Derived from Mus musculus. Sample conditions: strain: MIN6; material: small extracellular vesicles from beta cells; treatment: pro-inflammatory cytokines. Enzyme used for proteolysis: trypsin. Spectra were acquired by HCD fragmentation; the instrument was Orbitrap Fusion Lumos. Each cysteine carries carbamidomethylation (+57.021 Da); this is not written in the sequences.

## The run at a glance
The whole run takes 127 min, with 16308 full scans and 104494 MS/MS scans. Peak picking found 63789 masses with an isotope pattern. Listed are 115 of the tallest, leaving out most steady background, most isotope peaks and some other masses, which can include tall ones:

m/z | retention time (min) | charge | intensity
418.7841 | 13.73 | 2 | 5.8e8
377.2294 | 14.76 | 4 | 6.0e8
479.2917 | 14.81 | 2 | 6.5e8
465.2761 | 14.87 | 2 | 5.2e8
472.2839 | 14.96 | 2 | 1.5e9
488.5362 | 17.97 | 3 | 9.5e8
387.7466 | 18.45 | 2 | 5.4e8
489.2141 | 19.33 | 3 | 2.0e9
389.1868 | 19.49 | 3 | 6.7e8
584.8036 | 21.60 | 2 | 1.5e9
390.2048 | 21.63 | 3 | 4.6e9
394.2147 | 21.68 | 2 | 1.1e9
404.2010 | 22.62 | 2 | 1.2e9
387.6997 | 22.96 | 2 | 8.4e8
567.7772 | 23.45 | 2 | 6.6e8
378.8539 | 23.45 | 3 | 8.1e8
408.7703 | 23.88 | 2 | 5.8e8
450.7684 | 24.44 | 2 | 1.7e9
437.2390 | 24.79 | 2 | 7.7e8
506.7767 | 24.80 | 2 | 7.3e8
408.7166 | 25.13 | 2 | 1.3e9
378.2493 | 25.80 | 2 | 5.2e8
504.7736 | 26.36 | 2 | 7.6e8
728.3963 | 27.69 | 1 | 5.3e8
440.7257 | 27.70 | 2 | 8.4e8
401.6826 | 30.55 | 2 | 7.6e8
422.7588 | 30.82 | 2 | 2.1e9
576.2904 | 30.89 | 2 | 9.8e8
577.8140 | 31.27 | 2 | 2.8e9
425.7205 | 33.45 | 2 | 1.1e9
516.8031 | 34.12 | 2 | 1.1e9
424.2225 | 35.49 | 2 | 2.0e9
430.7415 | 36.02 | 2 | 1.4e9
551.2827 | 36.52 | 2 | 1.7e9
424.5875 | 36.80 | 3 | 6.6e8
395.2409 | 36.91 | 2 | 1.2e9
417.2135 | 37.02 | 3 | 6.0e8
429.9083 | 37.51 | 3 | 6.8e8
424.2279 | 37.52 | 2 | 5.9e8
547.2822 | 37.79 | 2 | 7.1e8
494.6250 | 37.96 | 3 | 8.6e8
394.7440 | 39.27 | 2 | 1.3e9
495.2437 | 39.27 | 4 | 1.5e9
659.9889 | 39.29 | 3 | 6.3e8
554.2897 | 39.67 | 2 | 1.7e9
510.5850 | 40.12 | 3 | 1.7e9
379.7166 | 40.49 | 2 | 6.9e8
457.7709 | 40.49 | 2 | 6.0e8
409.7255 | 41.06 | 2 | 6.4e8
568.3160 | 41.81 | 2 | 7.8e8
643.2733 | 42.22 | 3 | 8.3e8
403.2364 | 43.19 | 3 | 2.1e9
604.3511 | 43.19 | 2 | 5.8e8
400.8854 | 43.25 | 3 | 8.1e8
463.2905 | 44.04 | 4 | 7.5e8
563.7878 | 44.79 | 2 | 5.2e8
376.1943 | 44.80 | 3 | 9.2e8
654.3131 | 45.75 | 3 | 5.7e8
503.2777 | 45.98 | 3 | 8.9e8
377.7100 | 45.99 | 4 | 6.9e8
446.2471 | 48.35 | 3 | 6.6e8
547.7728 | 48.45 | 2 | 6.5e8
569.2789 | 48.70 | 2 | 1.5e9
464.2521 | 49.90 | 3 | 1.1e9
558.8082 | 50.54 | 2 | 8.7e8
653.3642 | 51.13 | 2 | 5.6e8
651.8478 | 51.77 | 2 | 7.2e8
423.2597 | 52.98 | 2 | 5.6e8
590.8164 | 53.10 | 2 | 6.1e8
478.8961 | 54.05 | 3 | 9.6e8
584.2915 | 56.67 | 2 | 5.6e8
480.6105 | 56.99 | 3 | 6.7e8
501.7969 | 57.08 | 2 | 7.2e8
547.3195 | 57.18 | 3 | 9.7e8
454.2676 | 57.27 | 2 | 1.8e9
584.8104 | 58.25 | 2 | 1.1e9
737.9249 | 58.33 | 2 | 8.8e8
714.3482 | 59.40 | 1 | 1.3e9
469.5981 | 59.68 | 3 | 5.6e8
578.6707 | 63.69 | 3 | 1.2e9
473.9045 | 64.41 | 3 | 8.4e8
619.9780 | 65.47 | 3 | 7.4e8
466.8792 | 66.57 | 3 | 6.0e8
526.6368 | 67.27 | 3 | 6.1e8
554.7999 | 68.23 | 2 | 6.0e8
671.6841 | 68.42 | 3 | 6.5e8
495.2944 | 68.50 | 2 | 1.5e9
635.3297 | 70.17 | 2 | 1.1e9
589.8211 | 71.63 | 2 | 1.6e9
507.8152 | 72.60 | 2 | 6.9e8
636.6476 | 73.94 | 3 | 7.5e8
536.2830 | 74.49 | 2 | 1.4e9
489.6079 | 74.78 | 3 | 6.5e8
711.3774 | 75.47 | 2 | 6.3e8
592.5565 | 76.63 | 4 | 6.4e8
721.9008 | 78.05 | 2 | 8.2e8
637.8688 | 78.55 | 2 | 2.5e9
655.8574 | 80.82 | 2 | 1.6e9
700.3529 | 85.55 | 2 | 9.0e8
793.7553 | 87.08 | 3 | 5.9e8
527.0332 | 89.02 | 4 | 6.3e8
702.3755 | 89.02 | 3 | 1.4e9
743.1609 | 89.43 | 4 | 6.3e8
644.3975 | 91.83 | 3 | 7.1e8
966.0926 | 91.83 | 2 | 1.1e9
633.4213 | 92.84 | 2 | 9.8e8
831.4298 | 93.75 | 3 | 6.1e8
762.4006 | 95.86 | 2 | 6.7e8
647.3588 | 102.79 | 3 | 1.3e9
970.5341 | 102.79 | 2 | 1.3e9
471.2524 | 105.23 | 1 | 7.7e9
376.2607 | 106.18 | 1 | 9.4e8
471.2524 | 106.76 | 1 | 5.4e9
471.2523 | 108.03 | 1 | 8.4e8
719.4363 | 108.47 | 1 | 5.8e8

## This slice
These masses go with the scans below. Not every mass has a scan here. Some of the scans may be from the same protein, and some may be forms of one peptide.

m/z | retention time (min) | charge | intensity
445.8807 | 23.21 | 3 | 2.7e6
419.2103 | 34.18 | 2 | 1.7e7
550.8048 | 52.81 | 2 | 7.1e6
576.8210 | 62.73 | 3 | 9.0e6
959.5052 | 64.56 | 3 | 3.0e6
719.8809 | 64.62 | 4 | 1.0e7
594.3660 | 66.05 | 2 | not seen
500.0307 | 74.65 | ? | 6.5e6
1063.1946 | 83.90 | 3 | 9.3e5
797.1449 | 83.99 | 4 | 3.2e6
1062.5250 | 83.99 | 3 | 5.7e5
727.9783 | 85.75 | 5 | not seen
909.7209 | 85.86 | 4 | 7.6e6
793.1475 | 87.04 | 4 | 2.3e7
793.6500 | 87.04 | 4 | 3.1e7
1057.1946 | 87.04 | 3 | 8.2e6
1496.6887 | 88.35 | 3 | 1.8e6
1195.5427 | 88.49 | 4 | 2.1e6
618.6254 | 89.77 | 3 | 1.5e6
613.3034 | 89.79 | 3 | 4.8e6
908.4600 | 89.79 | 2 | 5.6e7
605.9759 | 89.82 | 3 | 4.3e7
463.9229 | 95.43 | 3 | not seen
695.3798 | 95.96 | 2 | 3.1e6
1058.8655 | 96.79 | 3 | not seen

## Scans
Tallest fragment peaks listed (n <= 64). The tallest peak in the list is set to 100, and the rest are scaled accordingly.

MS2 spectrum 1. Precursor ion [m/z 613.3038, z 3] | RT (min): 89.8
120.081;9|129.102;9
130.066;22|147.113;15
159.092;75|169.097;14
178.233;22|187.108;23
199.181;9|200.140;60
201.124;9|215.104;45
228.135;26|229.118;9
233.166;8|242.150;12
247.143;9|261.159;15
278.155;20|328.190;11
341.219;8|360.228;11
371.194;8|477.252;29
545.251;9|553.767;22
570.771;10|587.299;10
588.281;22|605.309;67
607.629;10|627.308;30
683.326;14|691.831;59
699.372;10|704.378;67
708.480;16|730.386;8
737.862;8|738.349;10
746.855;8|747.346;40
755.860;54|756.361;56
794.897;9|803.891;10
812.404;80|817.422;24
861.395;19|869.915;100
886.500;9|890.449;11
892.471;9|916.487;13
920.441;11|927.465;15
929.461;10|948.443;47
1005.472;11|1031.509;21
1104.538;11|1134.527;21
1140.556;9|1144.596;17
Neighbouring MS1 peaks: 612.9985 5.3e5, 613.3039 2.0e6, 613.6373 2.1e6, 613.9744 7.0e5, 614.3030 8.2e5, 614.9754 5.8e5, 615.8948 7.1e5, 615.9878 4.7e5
Annotation: none made
Best candidate: unassigned

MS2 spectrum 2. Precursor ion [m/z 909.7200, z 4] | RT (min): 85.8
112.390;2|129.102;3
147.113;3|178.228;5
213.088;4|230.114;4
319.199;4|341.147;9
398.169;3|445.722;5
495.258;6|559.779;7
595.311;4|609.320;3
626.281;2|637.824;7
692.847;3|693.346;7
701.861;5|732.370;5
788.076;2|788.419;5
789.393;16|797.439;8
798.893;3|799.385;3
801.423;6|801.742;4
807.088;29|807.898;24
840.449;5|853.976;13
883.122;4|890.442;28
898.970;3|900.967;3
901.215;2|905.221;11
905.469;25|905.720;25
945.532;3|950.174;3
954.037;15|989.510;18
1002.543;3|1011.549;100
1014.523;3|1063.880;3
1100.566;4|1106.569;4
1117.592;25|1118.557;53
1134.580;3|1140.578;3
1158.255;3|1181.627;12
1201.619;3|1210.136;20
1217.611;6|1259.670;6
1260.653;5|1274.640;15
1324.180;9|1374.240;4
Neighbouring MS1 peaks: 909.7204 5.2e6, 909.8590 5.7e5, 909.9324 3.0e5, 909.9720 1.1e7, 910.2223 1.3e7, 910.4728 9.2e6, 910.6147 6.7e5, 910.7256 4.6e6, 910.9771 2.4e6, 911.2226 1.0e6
Annotation: 147.113 y1 +K; 319.199 y3 +TA; 595.311 y5 +FE; 732.370 y6 +H; 789.393 y7 +G; 890.442 y8 +T; 445.722 y8^2; 989.510 y9 +V; 495.258 y9^2; 1118.557 y10 +E; 559.779 y10^2; 1217.611 y11 +V; 609.320 y11^2; 1274.640 y12 +G; 637.824 y12^2; 701.861 y13^2 +Q; 807.898 y15^2 +PD; 797.439 b13^2; 853.976 b14^2 +L; 954.037 b16^2 +LS; 1011.549 b17^2 +D; 1117.592 b19^2 +PD; 1181.627 b20^2 +Q; 788.076 b20^3; 1210.136 b21^2 +G; 807.088 b21^3; 1259.670 b22^2 +V; 1324.180 b23^2 +E; 883.122 b23^3; 1014.523 b27^3; 1106.569 b29^3 +FE; 129.102 y1-H2O; 692.847 y13-H2O^2; 693.346 y13-NH3^2; 798.893 y15-H2O^2; 799.385 y15-NH3^2; 788.419 b13-H2O^2; 945.532 b16-NH3^2; 1002.543 b17-H2O^2; 1201.619 b21-NH3^2; 905.221 p-H2O^4; 905.469 p-NH3^4; 213.088 internal DP; 341.147 internal PDQ; 398.169 internal PDQG; 626.281 internal PDQGVE; 905.720 p-NH3^4 M+1
Best candidate: LCVDLRRPQELVNLLSDPDQGVEVTGHFETAK
Estimated probability: 0.90

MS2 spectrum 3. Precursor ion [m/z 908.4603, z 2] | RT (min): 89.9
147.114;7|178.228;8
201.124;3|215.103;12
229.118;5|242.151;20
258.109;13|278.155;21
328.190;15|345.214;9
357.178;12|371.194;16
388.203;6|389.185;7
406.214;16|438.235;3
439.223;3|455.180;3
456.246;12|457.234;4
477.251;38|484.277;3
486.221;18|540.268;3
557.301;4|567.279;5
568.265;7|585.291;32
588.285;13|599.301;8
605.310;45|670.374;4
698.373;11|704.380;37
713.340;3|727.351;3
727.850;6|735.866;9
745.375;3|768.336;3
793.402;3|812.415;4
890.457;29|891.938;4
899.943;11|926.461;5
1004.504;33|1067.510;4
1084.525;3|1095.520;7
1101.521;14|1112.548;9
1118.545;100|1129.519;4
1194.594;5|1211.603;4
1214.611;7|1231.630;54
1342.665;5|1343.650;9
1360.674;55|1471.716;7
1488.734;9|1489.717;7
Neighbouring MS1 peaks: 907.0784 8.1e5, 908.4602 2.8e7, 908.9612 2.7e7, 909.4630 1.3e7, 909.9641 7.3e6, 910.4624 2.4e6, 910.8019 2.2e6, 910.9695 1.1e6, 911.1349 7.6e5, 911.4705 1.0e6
Annotation: 147.114 y1 +K; 278.155 y2 +M; 406.214 y3 +Q; 477.251 y4 +A; 605.310 y5 +Q; 704.380 y6 +V; 890.457 y7 +W; 1004.504 y8 +N; 1118.545 y9 +N; 1231.630 y10 +I; 1360.674 y11 +E; 1488.734 y12 +Q; 215.103 b2 +VD; 328.190 b3 +L; 456.246 b4 +Q; 585.291 b5 +E; 698.373 b6 +I; 812.415 b7 +N; 926.461 b8 +N; 1112.548 b9 +W; 1211.603 b10 +V; 388.203 y3-H2O; 389.185 y3-NH3; 588.285 y5-NH3; 1101.521 y9-NH3; 1214.611 y10-NH3; 1342.665 y11-H2O; 1343.650 y11-NH3; 1471.716 y12-NH3; 735.866 y12-H2O^2; 438.235 b4-H2O; 439.223 b4-NH3; 567.279 b5-H2O; 568.265 b5-NH3; 1095.520 b9-NH3; 1194.594 b10-NH3; 899.943 p-NH3^2; 201.124 internal DL-CO; 229.118 internal DL; 242.151 internal LQ; 258.109 internal QE; 357.178 internal DLQ; 371.194 internal LQE; 484.277 internal LQEI; 486.221 internal DLQE
Best candidate: VDLQEINNWVQAQMK
Estimated probability: 0.99

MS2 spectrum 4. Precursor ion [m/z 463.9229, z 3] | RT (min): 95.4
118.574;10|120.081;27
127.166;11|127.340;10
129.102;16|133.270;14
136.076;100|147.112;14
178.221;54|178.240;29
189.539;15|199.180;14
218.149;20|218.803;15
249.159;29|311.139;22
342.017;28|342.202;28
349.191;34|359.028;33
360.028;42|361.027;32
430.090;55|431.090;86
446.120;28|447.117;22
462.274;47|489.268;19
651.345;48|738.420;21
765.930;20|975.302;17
Annotation: 147.112 y1 +K; 218.149 y2 +A; 349.191 y3 +M; 462.274 y4 +I; 738.420 y6 +YL; 342.202 b3 +ELV; 489.268 b4 +F; 129.102 y1-H2O; 120.081 F immonium; 136.076 Y immonium
Best candidate: ELVFYYLIMAK
Estimated probability: 0.99

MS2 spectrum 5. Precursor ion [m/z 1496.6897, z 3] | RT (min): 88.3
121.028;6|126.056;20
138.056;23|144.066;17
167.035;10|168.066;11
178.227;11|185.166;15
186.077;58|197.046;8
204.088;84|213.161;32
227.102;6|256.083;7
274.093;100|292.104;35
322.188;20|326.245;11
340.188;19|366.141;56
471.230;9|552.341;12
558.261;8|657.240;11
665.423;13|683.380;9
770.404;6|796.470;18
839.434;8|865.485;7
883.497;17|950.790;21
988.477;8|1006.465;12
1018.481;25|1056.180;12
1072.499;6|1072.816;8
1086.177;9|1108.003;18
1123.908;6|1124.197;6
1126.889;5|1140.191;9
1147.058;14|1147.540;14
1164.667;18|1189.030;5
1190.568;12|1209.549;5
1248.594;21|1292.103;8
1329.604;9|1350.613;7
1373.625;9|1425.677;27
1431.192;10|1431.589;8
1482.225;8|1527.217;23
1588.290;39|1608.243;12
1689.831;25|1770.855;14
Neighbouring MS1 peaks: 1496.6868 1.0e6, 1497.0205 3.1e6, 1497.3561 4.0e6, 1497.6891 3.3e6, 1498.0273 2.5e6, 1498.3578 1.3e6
Annotation: none made
Best candidate: none found

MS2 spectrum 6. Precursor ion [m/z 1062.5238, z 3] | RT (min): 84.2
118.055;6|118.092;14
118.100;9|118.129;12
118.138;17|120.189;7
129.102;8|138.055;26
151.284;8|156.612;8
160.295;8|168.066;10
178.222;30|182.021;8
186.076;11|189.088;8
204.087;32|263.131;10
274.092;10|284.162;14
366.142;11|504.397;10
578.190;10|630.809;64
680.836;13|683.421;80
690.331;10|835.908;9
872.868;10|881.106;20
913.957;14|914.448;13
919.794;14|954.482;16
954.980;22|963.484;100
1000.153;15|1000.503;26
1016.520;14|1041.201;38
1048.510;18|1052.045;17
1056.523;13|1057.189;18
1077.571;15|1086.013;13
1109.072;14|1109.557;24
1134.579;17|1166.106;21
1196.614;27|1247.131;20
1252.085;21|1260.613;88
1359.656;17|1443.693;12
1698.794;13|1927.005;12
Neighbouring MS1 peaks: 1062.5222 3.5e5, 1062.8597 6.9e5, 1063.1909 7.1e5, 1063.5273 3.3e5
Annotation: 683.421 y6; 1016.520 y9 +MSD; 1260.613 y11 +PM[Oxidation]; 630.809 y11^2; 1109.072 y19^2; 1247.131 y21^2 +YL; 189.088 b2 +TS; 1698.794 b14; 913.957 b15^2 +K; 963.484 b16^2 +V; 1252.085 b21^2; 1196.614 y11-CH4SO; 284.162 b3-H2O; 954.482 b16-H2O^2; 954.980 b16-NH3^2; 1056.523 p-H2O^3
Best candidate: TSLEDFYLDEERTVKVPM[Oxidation]MSDPQAVLR
Estimated probability: 0.85

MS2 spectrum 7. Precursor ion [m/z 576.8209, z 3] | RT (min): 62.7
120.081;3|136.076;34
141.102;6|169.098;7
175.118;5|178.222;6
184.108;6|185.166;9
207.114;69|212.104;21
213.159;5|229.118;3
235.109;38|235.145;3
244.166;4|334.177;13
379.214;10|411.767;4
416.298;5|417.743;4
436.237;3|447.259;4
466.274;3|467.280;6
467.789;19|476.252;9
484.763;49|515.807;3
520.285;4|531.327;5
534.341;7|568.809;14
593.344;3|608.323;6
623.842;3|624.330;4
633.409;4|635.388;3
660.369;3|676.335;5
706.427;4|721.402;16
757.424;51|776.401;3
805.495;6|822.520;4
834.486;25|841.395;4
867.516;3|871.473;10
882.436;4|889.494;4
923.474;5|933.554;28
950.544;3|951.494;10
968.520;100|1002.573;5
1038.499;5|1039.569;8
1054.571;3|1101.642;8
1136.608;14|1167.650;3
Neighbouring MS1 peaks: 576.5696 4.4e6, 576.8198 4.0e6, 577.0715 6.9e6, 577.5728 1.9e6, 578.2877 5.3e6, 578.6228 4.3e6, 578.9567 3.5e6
Annotation: none made
Best candidate: unassigned

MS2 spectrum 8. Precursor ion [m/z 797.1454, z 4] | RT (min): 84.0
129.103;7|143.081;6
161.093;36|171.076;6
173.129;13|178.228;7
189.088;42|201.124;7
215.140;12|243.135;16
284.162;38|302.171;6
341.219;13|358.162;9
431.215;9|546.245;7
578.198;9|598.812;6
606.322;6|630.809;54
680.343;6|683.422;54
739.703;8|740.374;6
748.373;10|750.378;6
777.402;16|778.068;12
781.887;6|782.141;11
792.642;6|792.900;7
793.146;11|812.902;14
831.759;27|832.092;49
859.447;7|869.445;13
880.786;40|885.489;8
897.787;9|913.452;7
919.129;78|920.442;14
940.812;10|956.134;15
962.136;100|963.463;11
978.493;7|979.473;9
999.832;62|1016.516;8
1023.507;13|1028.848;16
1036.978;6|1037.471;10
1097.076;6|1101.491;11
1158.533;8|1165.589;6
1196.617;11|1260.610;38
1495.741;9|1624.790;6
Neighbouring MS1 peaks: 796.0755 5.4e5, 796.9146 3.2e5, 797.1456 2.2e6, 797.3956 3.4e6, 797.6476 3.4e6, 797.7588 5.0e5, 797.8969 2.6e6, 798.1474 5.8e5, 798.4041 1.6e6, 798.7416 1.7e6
Same neutral mass as scan 6, at another charge and at about the same time. The peaks in common include that scan's b2, b16^2, y6, y9, y11 and y11^2.
Annotation: 683.422 y6; 885.489 y8 +SD; 1016.516 y9 +M; 1260.610 y11 +PM[Oxidation]; 630.809 y11^2; 680.343 y12^2 +V; 739.703 y19^3; 1165.589 y20^2 +L; 777.402 y20^3; 831.759 y21^3 +Y; 880.786 y22^3 +F; 919.129 y23^3 +D; 962.136 y24^3 +E; 999.832 y25^3 +L; 1028.848 y26^3 +S; 189.088 b2 +TS; 302.171 b3 +L; 431.215 b4 +E; 546.245 b5 +D; 963.463 b16^2; 1196.617 y11-CH4SO; 598.812 y11-CH4SO^2; 978.493 y17-NH3^2; 171.076 b2-H2O; 284.162 b3-H2O; 161.093 a2; 792.642 p-H2O^4; 792.900 p-NH3^4; 173.129 internal SL-CO; 201.124 internal SL; 215.140 internal LE-CO; 243.135 internal LE; 358.162 internal LED; 578.198 internal PM[Oxidation]MSD; 793.146 p-NH3^4 M+1; 832.092 y21^3 M+1
Best candidate: TSLEDFYLDEERTVKVPM[Oxidation]MSDPQAVLR
Estimated probability: 0.70
Alternatives: TSLEDFYLDEERTVKVPMM[Oxidation]SDPQAVLR (0.30)
These differ only in where the modification sits.

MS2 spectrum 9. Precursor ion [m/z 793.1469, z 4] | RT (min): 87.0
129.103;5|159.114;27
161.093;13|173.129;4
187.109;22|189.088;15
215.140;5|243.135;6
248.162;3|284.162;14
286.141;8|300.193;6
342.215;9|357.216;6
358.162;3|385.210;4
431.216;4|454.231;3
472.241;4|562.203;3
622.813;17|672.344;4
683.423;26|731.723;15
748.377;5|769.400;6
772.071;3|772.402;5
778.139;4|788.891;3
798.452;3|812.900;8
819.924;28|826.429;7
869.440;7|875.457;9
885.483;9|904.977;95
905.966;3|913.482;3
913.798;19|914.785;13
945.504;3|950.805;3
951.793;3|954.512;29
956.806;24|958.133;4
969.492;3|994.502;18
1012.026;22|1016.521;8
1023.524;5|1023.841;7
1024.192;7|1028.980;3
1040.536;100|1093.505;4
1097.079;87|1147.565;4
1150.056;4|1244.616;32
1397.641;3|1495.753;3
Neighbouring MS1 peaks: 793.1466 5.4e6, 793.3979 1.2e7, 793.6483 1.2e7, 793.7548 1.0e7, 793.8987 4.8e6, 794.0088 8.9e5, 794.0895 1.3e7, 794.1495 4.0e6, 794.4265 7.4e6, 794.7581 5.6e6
Compared with scan 6, this peptide measures about 15.99 Da lighter. Shared peaks include that scan's b2, y6 and y9. Moved by the same mass, divided by the ion's charge: scan 6's y11 to 1244.616, y11^2 to 622.813.
Annotation: 683.423 y6; 342.215 y6^2; 798.452 y7 +D; 885.483 y8 +S; 1016.521 y9 +M; 1147.565 y10 +M; 1244.616 y11 +P; 622.813 y11^2; 672.344 y12^2 +V; 772.071 y20^3; 826.429 y21^3 +Y; 875.457 y22^3 +F; 913.798 y23^3 +D; 956.806 y24^3 +E; 994.502 y25^3 +L; 189.088 b2 +TS; 431.216 b4 +LE; 284.162 b3-H2O; 161.093 a2; 788.891 p-NH3^4; 358.162 internal LED; 562.203 internal PMMSD; 772.402 y20^3 M+1
Best candidate: TSLEDFYLDEERTVKVPMMSDPQAVLR
Estimated probability: 0.99

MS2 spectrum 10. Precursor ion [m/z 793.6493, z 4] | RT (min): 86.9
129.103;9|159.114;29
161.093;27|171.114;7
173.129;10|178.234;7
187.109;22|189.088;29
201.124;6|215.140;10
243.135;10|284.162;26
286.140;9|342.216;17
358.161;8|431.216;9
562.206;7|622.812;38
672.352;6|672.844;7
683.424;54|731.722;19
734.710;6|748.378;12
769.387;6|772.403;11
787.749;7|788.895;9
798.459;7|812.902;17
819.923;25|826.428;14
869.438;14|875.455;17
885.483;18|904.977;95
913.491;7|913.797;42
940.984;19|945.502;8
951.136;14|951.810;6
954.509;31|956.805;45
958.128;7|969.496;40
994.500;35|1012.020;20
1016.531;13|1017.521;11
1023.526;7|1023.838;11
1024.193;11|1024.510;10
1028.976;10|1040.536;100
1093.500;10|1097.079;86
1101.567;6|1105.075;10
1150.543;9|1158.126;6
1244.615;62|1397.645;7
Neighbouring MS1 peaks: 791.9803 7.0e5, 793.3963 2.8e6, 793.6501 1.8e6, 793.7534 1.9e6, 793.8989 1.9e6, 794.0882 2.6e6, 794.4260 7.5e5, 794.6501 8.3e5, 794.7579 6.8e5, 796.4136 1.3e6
Annotation: 683.424 y6; 342.216 y6^2; 798.459 y7 +D; 885.483 y8 +S; 1016.531 y9 +M; 1244.615 y11 +PM; 622.812 y11^2; 672.352 y12^2 +V; 826.428 y21^3; 875.455 y22^3 +F; 913.797 y23^3 +D; 956.805 y24^3 +E; 994.500 y25^3 +L; 1023.526 y26^3 +S; 189.088 b2 +TS; 431.216 b4 +LE; 1012.020 b17^2; 284.162 b3-H2O; 161.093 a2; 788.895 p-NH3^4; 358.161 internal LED; 562.206 internal PMMSD
Best candidate: TSLEDFYLDEERTVKVPMMSDPQAVLR selected as M+2
Estimated probability: 0.99

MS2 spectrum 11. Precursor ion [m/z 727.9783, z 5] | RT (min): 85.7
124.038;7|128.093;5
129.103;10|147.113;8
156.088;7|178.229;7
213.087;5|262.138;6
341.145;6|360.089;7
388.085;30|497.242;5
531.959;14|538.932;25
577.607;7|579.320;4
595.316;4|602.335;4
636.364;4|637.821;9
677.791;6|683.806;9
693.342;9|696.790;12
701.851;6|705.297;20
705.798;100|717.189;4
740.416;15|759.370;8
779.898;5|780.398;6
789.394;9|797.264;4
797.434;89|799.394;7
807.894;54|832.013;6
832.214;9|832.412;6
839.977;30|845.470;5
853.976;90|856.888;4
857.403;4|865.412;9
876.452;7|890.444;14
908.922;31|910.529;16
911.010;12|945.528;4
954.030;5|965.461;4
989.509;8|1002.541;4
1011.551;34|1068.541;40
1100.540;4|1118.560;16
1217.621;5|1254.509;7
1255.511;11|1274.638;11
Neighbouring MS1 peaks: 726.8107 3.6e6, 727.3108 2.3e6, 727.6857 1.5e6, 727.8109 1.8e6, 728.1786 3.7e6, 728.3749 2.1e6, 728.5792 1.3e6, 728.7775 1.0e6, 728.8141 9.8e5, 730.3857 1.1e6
Same neutral mass as scan 2, in a different charge state and at about the same time. Recurring here: that scan's y8, y9, y10, y11, y12, y12^2, y13^2 and y15^2.
Annotation: 147.113 y1 +K; 595.316 y5; 789.394 y7 +GH; 890.444 y8 +T; 989.509 y9 +V; 1118.560 y10 +E; 1217.621 y11 +V; 1274.638 y12 +G; 637.821 y12^2; 701.851 y13^2 +Q; 759.370 y14^2 +D; 807.894 y15^2 +P; 538.932 y15^3; 865.412 y16^2 +D; 908.922 y17^2 +S; 965.461 y18^2 +L; 740.416 b12^2; 797.434 b13^2 +N; 531.959 b13^3; 853.976 b14^2 +L; 910.529 b15^2 +L; 954.030 b16^2 +S; 636.364 b16^3; 1011.551 b17^2 +D; 129.103 y1-H2O; 1100.540 y10-H2O; 693.342 y13-NH3^2; 799.394 y15-NH3^2; 856.888 y16-NH3^2; 845.470 b14-NH3^2; 945.528 b16-NH3^2; 1002.541 b17-H2O^2; 213.087 internal DP; 341.145 internal PDQ
Best candidate: LCVDLRRPQELVNLLSDPDQGVEVTGHFETAK
Estimated probability: 0.99

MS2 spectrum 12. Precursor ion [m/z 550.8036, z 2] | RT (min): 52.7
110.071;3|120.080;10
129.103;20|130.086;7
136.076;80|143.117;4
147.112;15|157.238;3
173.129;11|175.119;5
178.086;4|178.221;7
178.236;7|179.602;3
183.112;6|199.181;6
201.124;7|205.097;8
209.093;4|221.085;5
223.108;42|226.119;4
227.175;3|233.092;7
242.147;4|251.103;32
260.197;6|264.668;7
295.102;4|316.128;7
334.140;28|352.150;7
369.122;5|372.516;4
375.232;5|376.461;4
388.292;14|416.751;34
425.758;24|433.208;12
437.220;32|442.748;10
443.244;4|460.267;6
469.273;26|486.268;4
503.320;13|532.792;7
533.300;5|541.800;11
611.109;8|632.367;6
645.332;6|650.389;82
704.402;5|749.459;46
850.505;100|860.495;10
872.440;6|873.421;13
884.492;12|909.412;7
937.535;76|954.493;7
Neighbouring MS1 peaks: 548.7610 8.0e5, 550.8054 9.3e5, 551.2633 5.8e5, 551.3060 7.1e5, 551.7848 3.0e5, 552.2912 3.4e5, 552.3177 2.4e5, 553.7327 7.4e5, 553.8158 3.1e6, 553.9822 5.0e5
Annotation: 147.112 y1 +K; 260.197 y2 +L; 388.292 y3 +K; 503.320 y4 +D; 650.389 y5 +F; 749.459 y6 +V; 375.232 y6^2; 850.505 y7 +T; 425.758 y7^2; 937.535 y8 +S; 469.273 y8^2; 251.103 b2 +YS; 352.150 b3 +T; 954.493 b8; 129.103 y1-H2O; 130.086 y1-NH3; 416.751 y7-H2O^2; 460.267 y8-H2O^2; 233.092 b2-H2O; 334.140 b3-H2O; 433.208 b4-H2O; 223.108 a2; 541.800 p-H2O^2; 173.129 internal TV-CO; 183.112 internal TV-H2O; 201.124 internal TV; 120.080 F immonium; 136.076 Y immonium
Best candidate: YSTVFDKLK
Estimated probability: 0.99

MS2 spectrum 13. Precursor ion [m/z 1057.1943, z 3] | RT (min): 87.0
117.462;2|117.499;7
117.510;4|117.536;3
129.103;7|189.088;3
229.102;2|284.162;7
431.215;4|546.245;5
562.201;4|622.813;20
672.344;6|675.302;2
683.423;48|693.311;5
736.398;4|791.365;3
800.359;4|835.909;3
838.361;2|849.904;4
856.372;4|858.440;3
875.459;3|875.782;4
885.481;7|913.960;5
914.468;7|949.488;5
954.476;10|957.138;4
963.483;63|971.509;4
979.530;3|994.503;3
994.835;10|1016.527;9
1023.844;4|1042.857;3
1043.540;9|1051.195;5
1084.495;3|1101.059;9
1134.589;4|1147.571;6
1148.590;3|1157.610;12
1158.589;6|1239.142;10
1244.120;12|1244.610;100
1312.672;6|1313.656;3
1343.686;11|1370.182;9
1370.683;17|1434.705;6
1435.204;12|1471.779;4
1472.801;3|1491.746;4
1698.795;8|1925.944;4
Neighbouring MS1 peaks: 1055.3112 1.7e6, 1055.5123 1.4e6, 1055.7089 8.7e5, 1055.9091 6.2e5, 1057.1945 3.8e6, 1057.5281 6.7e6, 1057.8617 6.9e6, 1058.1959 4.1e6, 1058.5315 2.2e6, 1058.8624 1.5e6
Same neutral mass as scan 9, in a different charge state and at about the same time. Recurring here: that scan's y6, y8, y9, y10, y11, y11^2, y12^2 and y25^3.
Annotation: 683.423 y6; 885.481 y8 +SD; 1016.527 y9 +M; 1147.571 y10 +M; 1244.610 y11 +P; 622.813 y11^2; 1343.686 y12 +V; 672.344 y12^2; 1471.779 y13 +K; 736.398 y13^2; 1043.540 y18^2; 1101.059 y19^2 +D; 1157.610 y20^2 +L; 1239.142 y21^2 +Y; 1312.672 y22^2 +F; 1370.182 y23^2 +D; 1434.705 y24^2 +E; 994.503 y25^3 +L; 189.088 b2 +TS; 431.215 b4 +LE; 546.245 b5 +D; 693.311 b6 +F; 856.372 b7 +Y; 1084.495 b9 +LD; 800.359 b13^2; 1698.795 b14 +V; 849.904 b14^2; 913.960 b15^2 +K; 1925.944 b16 +V; 963.483 b16^2; 1148.590 y20-H2O^2; 284.162 b3-H2O; 675.302 b6-H2O; 838.361 b7-H2O; 791.365 b13-H2O^2; 954.476 b16-H2O^2; 1051.195 p-H2O^3; 229.102 internal PM; 562.201 internal PMMSD; 914.468 b15^2 M+1; 994.835 y25^3 M+1; 1370.683 y23^2 M+1; 1435.204 y24^2 M+1
Best candidate: TSLEDFYLDEERTVKVPMMSDPQAVLR
Estimated probability: 0.99

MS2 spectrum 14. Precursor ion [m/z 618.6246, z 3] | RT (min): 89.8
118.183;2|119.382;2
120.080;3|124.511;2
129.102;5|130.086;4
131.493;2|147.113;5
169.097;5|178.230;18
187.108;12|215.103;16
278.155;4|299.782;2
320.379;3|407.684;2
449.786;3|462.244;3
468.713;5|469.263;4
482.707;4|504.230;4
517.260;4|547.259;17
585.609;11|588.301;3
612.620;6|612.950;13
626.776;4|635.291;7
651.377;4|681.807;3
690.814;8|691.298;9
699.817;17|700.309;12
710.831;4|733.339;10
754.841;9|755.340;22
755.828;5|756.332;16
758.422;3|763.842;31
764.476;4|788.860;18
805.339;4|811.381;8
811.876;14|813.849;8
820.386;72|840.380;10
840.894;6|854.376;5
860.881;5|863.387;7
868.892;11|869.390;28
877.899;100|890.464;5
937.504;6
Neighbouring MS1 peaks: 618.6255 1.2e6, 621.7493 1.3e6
Against scan 3, the neutral mass is about 37.95 Da heavier. Recurring here: scan 3's b2, y1, y2 and y7.
Annotation: 147.113 y1 +K; 278.155 y2 +M; 890.464 y7; 699.817 y11^2; 763.842 y12^2 +Q; 820.386 y13^2 +L; 547.259 y13^3; 877.899 y14^2 +D; 215.103 b2 +VD; 129.102 y1-H2O; 130.086 y1-NH3; 690.814 y11-H2O^2; 691.298 y11-NH3^2; 754.841 y12-H2O^2; 755.340 y12-NH3^2; 811.381 y13-H2O^2; 811.876 y13-NH3^2; 868.892 y14-H2O^2; 869.390 y14-NH3^2; 187.108 a2; 612.620 p-H2O^3; 612.950 p-NH3^3
Best candidate: VDLQEINNWVQAQMK plus a calcium ion in place of two protons (+37.947 Da), site not determined
Estimated probability: 0.90

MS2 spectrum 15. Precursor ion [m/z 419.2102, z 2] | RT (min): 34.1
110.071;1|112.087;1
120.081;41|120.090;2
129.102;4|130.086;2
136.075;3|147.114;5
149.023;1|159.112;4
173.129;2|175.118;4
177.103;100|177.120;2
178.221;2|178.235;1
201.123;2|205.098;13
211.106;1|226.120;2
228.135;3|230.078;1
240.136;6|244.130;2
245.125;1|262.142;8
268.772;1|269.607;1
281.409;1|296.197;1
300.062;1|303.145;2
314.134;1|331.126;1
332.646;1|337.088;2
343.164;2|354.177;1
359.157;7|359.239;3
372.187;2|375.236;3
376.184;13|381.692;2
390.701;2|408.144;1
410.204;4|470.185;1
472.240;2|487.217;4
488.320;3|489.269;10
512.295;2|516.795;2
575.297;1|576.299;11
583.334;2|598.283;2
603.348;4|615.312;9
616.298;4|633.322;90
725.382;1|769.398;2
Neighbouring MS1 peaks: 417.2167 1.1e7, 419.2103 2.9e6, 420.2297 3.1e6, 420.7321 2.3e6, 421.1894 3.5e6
Annotation: 147.114 y1 +K; 262.142 y2 +D; 376.184 y3 +N; 489.269 y4 +L; 576.299 y5 +S; 633.322 y6 +G; 390.701 y7^2 +F; 205.098 b2 +GF; 129.102 y1-H2O; 130.086 y1-NH3; 244.130 y2-H2O; 359.157 y3-NH3; 472.240 y4-NH3; 615.312 y6-H2O; 616.298 y6-NH3; 381.692 y7-H2O^2; 177.103 a2; 410.204 p-H2O^2; 173.129 internal SL-CO; 201.123 internal SL; 228.135 internal LN; 230.078 internal ND; 343.164 internal LND; 372.187 internal GSLN; 120.081 F immonium
Best candidate: GFGSLNDK
Estimated probability: 0.99

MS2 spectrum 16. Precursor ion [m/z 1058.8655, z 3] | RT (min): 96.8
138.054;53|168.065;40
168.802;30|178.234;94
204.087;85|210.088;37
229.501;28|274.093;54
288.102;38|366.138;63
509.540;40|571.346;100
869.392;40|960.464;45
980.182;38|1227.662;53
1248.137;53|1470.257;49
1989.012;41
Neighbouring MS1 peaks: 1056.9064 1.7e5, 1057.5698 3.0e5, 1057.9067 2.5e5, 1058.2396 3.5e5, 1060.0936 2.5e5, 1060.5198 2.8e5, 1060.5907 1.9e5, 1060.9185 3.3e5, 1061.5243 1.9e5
Annotation: none made
Best candidate: none found

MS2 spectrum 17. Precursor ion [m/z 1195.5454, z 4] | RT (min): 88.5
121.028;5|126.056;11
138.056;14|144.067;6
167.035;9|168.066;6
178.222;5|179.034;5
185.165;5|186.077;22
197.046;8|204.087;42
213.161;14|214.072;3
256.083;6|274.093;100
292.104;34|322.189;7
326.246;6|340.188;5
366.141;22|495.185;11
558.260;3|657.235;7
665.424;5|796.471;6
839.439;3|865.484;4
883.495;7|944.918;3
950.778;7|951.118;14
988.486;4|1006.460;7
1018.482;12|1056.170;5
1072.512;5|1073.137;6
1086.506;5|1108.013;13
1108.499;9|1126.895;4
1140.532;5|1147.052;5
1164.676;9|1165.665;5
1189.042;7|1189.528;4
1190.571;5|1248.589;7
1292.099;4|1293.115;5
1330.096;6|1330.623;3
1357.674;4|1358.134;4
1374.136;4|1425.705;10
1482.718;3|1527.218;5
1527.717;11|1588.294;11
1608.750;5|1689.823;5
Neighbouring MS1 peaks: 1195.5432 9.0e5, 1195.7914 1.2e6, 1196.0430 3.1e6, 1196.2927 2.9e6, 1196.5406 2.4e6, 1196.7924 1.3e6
Annotation: none made
Best candidate: no peptide assigned

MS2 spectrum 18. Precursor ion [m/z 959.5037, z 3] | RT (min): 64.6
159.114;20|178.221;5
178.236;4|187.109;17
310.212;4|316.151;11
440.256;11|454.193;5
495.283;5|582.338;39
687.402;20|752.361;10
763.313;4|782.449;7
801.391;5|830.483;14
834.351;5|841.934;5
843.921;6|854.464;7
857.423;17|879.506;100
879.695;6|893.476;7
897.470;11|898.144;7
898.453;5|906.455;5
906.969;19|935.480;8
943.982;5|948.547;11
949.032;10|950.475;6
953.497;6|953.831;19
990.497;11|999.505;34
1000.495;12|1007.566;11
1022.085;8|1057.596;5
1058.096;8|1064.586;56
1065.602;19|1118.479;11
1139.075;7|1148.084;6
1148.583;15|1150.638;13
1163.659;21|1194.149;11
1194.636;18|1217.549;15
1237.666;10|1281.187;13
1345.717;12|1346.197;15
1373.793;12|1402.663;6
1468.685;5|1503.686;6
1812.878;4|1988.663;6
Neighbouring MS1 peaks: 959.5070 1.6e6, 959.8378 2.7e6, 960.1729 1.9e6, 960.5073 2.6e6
Annotation: 582.338 y6; 782.449 y8 +SI; 879.506 y9 +P; 440.256 y9^2; 1007.566 y10 +Q; 1064.586 y11 +G; 1163.659 y12 +V; 1373.793 y14 +PI; 687.402 y14^2; 830.483 y17^2 +GKT; 948.547 y19^2 +HV; 1022.085 y20^2 +F; 1057.596 y21^2 +A; 1150.638 y23^2 +GE; 1194.149 y24^2 +S; 1237.666 y25^2 +S; 1281.187 y26^2 +S; 1345.717 y27^2 +E; 897.470 y27^3; 187.109 b2 +SV; 316.151 b3 +E; 763.313 b8; 834.351 b9 +A; 1118.479 b11 +FH; 1217.549 b12 +V; 1402.663 b14 +GK; 752.361 b15^2 +T; 857.423 b17^2 +PI; 906.969 b18^2 +V; 935.480 b19^2 +G; 999.505 b20^2 +Q; 1148.084 b23^2 +PSI; 495.283 y10-H2O^2; 898.453 b18-NH3^2; 990.497 b20-H2O^2; 1139.075 b23-H2O^2; 159.114 a2; 953.497 p-H2O^3; 953.831 p-NH3^3; 310.212 internal PIV; 1058.096 y21^2 M+1; 1148.583 b23^2 M+1
Best candidate: SVESSSGEAFHVGKTPIVGQPSIPGGPVR
Estimated probability: 0.99

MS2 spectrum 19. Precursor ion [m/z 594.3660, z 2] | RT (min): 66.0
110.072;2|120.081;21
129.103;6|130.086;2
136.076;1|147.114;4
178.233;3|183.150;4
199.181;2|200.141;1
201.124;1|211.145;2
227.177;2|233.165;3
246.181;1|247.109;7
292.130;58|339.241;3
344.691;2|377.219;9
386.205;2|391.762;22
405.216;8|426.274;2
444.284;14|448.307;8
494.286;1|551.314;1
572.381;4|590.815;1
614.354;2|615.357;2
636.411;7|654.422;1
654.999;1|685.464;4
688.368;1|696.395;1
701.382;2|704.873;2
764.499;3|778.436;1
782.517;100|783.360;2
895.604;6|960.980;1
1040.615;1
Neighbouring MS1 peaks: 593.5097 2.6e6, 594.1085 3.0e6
Annotation: none made
Best candidate: unassigned

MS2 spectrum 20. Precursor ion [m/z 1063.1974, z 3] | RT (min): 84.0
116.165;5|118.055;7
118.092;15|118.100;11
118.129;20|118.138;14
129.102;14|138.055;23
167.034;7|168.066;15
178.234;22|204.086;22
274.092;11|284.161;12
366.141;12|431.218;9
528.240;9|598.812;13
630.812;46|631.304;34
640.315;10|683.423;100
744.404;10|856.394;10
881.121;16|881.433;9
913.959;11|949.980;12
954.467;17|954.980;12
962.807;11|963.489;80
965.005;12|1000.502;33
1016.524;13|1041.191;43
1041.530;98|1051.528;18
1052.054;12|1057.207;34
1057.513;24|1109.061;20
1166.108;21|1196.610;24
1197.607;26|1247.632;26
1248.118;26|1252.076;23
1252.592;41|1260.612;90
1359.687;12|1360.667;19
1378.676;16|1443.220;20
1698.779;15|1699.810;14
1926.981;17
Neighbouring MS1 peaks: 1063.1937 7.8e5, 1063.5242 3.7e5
Annotation: 683.423 y6; 1016.524 y9 +MSD; 1260.612 y11 +PM[Oxidation]; 630.812 y11^2; 1359.687 y12 +V; 744.404 y13^2 +K; 1109.061 y19^2; 431.218 b4; 1698.779 b14; 913.959 b15^2 +K; 963.489 b16^2 +V; 1252.076 b21^2; 1196.610 y11-CH4SO; 598.812 y11-CH4SO^2; 284.161 b3-H2O; 528.240 b5-H2O; 954.467 b16-H2O^2; 954.980 b16-NH3^2; 1041.191 p-CH4SO^3; 1041.530 p-CH4SO^3 M+1; 1197.607 y11-CH4SO M+1
Best candidate: TSLEDFYLDEERTVKVPM[Oxidation]MSDPQAVLR selected as M+2
Estimated probability: 0.85

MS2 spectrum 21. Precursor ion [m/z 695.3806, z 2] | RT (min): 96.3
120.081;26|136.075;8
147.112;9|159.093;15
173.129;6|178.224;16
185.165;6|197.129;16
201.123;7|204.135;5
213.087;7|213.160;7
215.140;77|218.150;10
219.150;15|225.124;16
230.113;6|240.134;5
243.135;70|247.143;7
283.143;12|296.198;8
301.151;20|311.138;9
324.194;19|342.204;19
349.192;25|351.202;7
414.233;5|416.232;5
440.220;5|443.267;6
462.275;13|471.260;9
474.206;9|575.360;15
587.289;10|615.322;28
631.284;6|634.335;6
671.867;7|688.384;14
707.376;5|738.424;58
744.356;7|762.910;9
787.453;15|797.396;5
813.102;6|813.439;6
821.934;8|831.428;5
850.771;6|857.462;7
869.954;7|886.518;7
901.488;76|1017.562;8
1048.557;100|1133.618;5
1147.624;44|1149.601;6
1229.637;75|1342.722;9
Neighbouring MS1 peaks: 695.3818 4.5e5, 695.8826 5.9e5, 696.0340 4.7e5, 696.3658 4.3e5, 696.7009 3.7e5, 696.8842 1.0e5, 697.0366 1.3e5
Same neutral mass as scan 4, at another charge. Recurring here: that scan's b3, y1, y2, y3, y4 and y6.
Annotation: 147.112 y1 +K; 218.150 y2 +A; 349.192 y3 +M; 462.275 y4 +I; 575.360 y5 +L; 738.424 y6 +Y; 901.488 y7 +Y; 1048.557 y8 +F; 1147.624 y9 +V; 243.135 b2 +EL; 342.204 b3 +V; 201.123 y2-NH3; 225.124 b2-H2O; 324.194 b3-H2O; 471.260 b4-H2O; 797.396 b6-H2O; 215.140 a2; 185.165 internal LV-CO; 213.160 internal LV; 219.150 internal VF-CO; 247.143 internal VF; 283.143 internal FY-CO; 311.138 internal FY; 440.220 internal YYL; 474.206 internal FYY; 587.289 internal FYYL; 120.081 F immonium; 136.075 Y immonium
Best candidate: ELVFYYLIMAK
Estimated probability: 0.99
Probably co-isolated: ISGWTQALPDMVVSHLFGK/3 at m/z 696.03, with 204.135 y2; 351.202 y3; 688.384 y6; 787.453 y7; 886.518 y8; 1017.562 y9; 1229.637 y11; 1342.722 y12

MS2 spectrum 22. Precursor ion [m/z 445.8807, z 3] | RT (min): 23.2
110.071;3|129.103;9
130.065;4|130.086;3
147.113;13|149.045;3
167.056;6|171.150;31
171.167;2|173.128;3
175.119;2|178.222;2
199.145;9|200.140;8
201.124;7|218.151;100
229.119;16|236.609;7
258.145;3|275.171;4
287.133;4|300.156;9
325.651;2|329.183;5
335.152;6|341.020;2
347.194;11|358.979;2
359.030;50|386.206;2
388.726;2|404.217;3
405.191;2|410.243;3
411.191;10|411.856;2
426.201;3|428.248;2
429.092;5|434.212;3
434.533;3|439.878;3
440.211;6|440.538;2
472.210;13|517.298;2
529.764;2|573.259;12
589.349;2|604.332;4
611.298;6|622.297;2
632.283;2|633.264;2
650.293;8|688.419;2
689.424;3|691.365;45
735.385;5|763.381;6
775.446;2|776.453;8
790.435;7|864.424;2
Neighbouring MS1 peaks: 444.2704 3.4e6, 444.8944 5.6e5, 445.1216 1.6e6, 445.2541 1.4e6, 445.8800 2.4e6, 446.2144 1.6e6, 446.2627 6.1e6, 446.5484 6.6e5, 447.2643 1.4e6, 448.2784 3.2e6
Annotation: 175.119 y1 +R; 335.152 y2 +C; 472.210 y3 +H; 236.609 y3^2; 573.259 y4 +T; 287.133 y4^2; 529.764 y8^2; 611.298 y9^2 +Y; 650.293 b5; 325.651 b5^2; 763.381 b6 +L; 864.424 b7 +T; 632.283 b5-H2O; 633.264 b5-NH3; 622.297 a5; 735.385 a6; 439.878 p-H2O^3; 110.071 H immonium
Best candidate: NYRESLTHCR
Estimated probability: 0.99
Probably co-isolated: VVSSIEQK/2 at m/z 445.25, with 147.113 y1; 199.145 b2; 275.171 y2; 404.217 y3; 517.298 y4; 604.332 y5; 691.365 y6; 790.435 y7

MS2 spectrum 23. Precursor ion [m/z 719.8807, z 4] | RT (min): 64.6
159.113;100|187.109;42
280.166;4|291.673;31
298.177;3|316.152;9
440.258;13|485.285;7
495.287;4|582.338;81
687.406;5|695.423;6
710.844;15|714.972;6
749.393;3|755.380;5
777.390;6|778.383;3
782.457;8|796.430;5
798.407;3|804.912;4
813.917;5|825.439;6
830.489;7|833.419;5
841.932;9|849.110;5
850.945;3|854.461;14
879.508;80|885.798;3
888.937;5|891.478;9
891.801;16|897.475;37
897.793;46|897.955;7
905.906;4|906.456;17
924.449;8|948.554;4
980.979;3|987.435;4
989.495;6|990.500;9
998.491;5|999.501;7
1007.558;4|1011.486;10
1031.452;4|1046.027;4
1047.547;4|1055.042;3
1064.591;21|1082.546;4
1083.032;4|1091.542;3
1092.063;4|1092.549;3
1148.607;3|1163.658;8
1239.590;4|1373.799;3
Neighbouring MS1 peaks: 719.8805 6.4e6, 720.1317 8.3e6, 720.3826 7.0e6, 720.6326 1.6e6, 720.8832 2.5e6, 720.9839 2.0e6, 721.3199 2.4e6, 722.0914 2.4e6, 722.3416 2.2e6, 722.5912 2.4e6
The same neutral mass as scan 18, in a different charge state and at about the same time. Recurring here: that scan's y10, y11, y12, y14, y14^2, y17^2, y19^2 and y27^3.
Annotation: 485.285 y5; 582.338 y6 +P; 291.673 y6^2; 695.423 y7 +I; 782.457 y8 +S; 879.508 y9 +P; 440.258 y9^2; 1007.558 y10 +Q; 1064.591 y11 +G; 1163.658 y12 +V; 1373.799 y14 +PI; 687.406 y14^2; 830.489 y17^2 +GKT; 948.554 y19^2 +HV; 796.430 y24^3; 825.439 y25^3 +S; 854.461 y26^3 +S; 897.475 y27^3 +E; 187.109 b2 +SV; 316.152 b3 +E; 999.501 b20^2; 1091.542 b22^2 +PS; 495.287 y10-H2O^2; 1047.547 y11-NH3; 897.955 b18-H2O^2; 990.500 b20-H2O^2; 1082.546 b22-H2O^2; 1083.032 b22-NH3^2; 159.113 a2; 280.166 internal PSI-H2O; 298.177 internal PSI
Best candidate: SVESSSGEAFHVGKTPIVGQPSIPGGPVR
Estimated probability: 0.99

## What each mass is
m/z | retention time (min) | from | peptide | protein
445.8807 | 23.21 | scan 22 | NYRESLTHCR | Colec10
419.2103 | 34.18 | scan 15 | GFGSLNDK | -
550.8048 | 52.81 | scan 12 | YSTVFDKLK | -
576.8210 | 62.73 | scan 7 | unknown | -
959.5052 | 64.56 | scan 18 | SVESSSGEAFHVGKTPIVGQPSIPGGPVR | -
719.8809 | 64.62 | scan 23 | SVESSSGEAFHVGKTPIVGQPSIPGGPVR | -
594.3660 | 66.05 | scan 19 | unknown | -
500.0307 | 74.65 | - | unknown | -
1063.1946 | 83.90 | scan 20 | TSLEDFYLDEERTVKVPM[Oxidation]MSDPQAVLR selected as M+2 | -
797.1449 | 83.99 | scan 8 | TSLEDFYLDEERTVKVPM[Oxidation]MSDPQAVLR (site uncertain) | -
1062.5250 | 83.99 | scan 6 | TSLEDFYLDEERTVKVPM[Oxidation]MSDPQAVLR | -
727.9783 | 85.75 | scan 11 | LCVDLRRPQELVNLLSDPDQGVEVTGHFETAK | -
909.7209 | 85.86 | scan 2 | LCVDLRRPQELVNLLSDPDQGVEVTGHFETAK | -
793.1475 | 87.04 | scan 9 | TSLEDFYLDEERTVKVPMMSDPQAVLR | -
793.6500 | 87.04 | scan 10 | TSLEDFYLDEERTVKVPMMSDPQAVLR selected as M+2 | -
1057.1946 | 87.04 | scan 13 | TSLEDFYLDEERTVKVPMMSDPQAVLR | -
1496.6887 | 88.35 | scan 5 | unknown | -
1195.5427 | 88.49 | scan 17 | unknown | -
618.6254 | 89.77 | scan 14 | VDLQEINNWVQAQMK + a calcium ion in place of two protons (+37.947 Da) (site open) | -
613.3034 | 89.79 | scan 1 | unknown | -
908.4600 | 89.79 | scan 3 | VDLQEINNWVQAQMK | -
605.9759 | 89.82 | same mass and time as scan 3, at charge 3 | VDLQEINNWVQAQMK | -
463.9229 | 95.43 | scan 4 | ELVFYYLIMAK | -
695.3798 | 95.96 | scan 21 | ELVFYYLIMAK | -
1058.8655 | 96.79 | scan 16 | unknown | -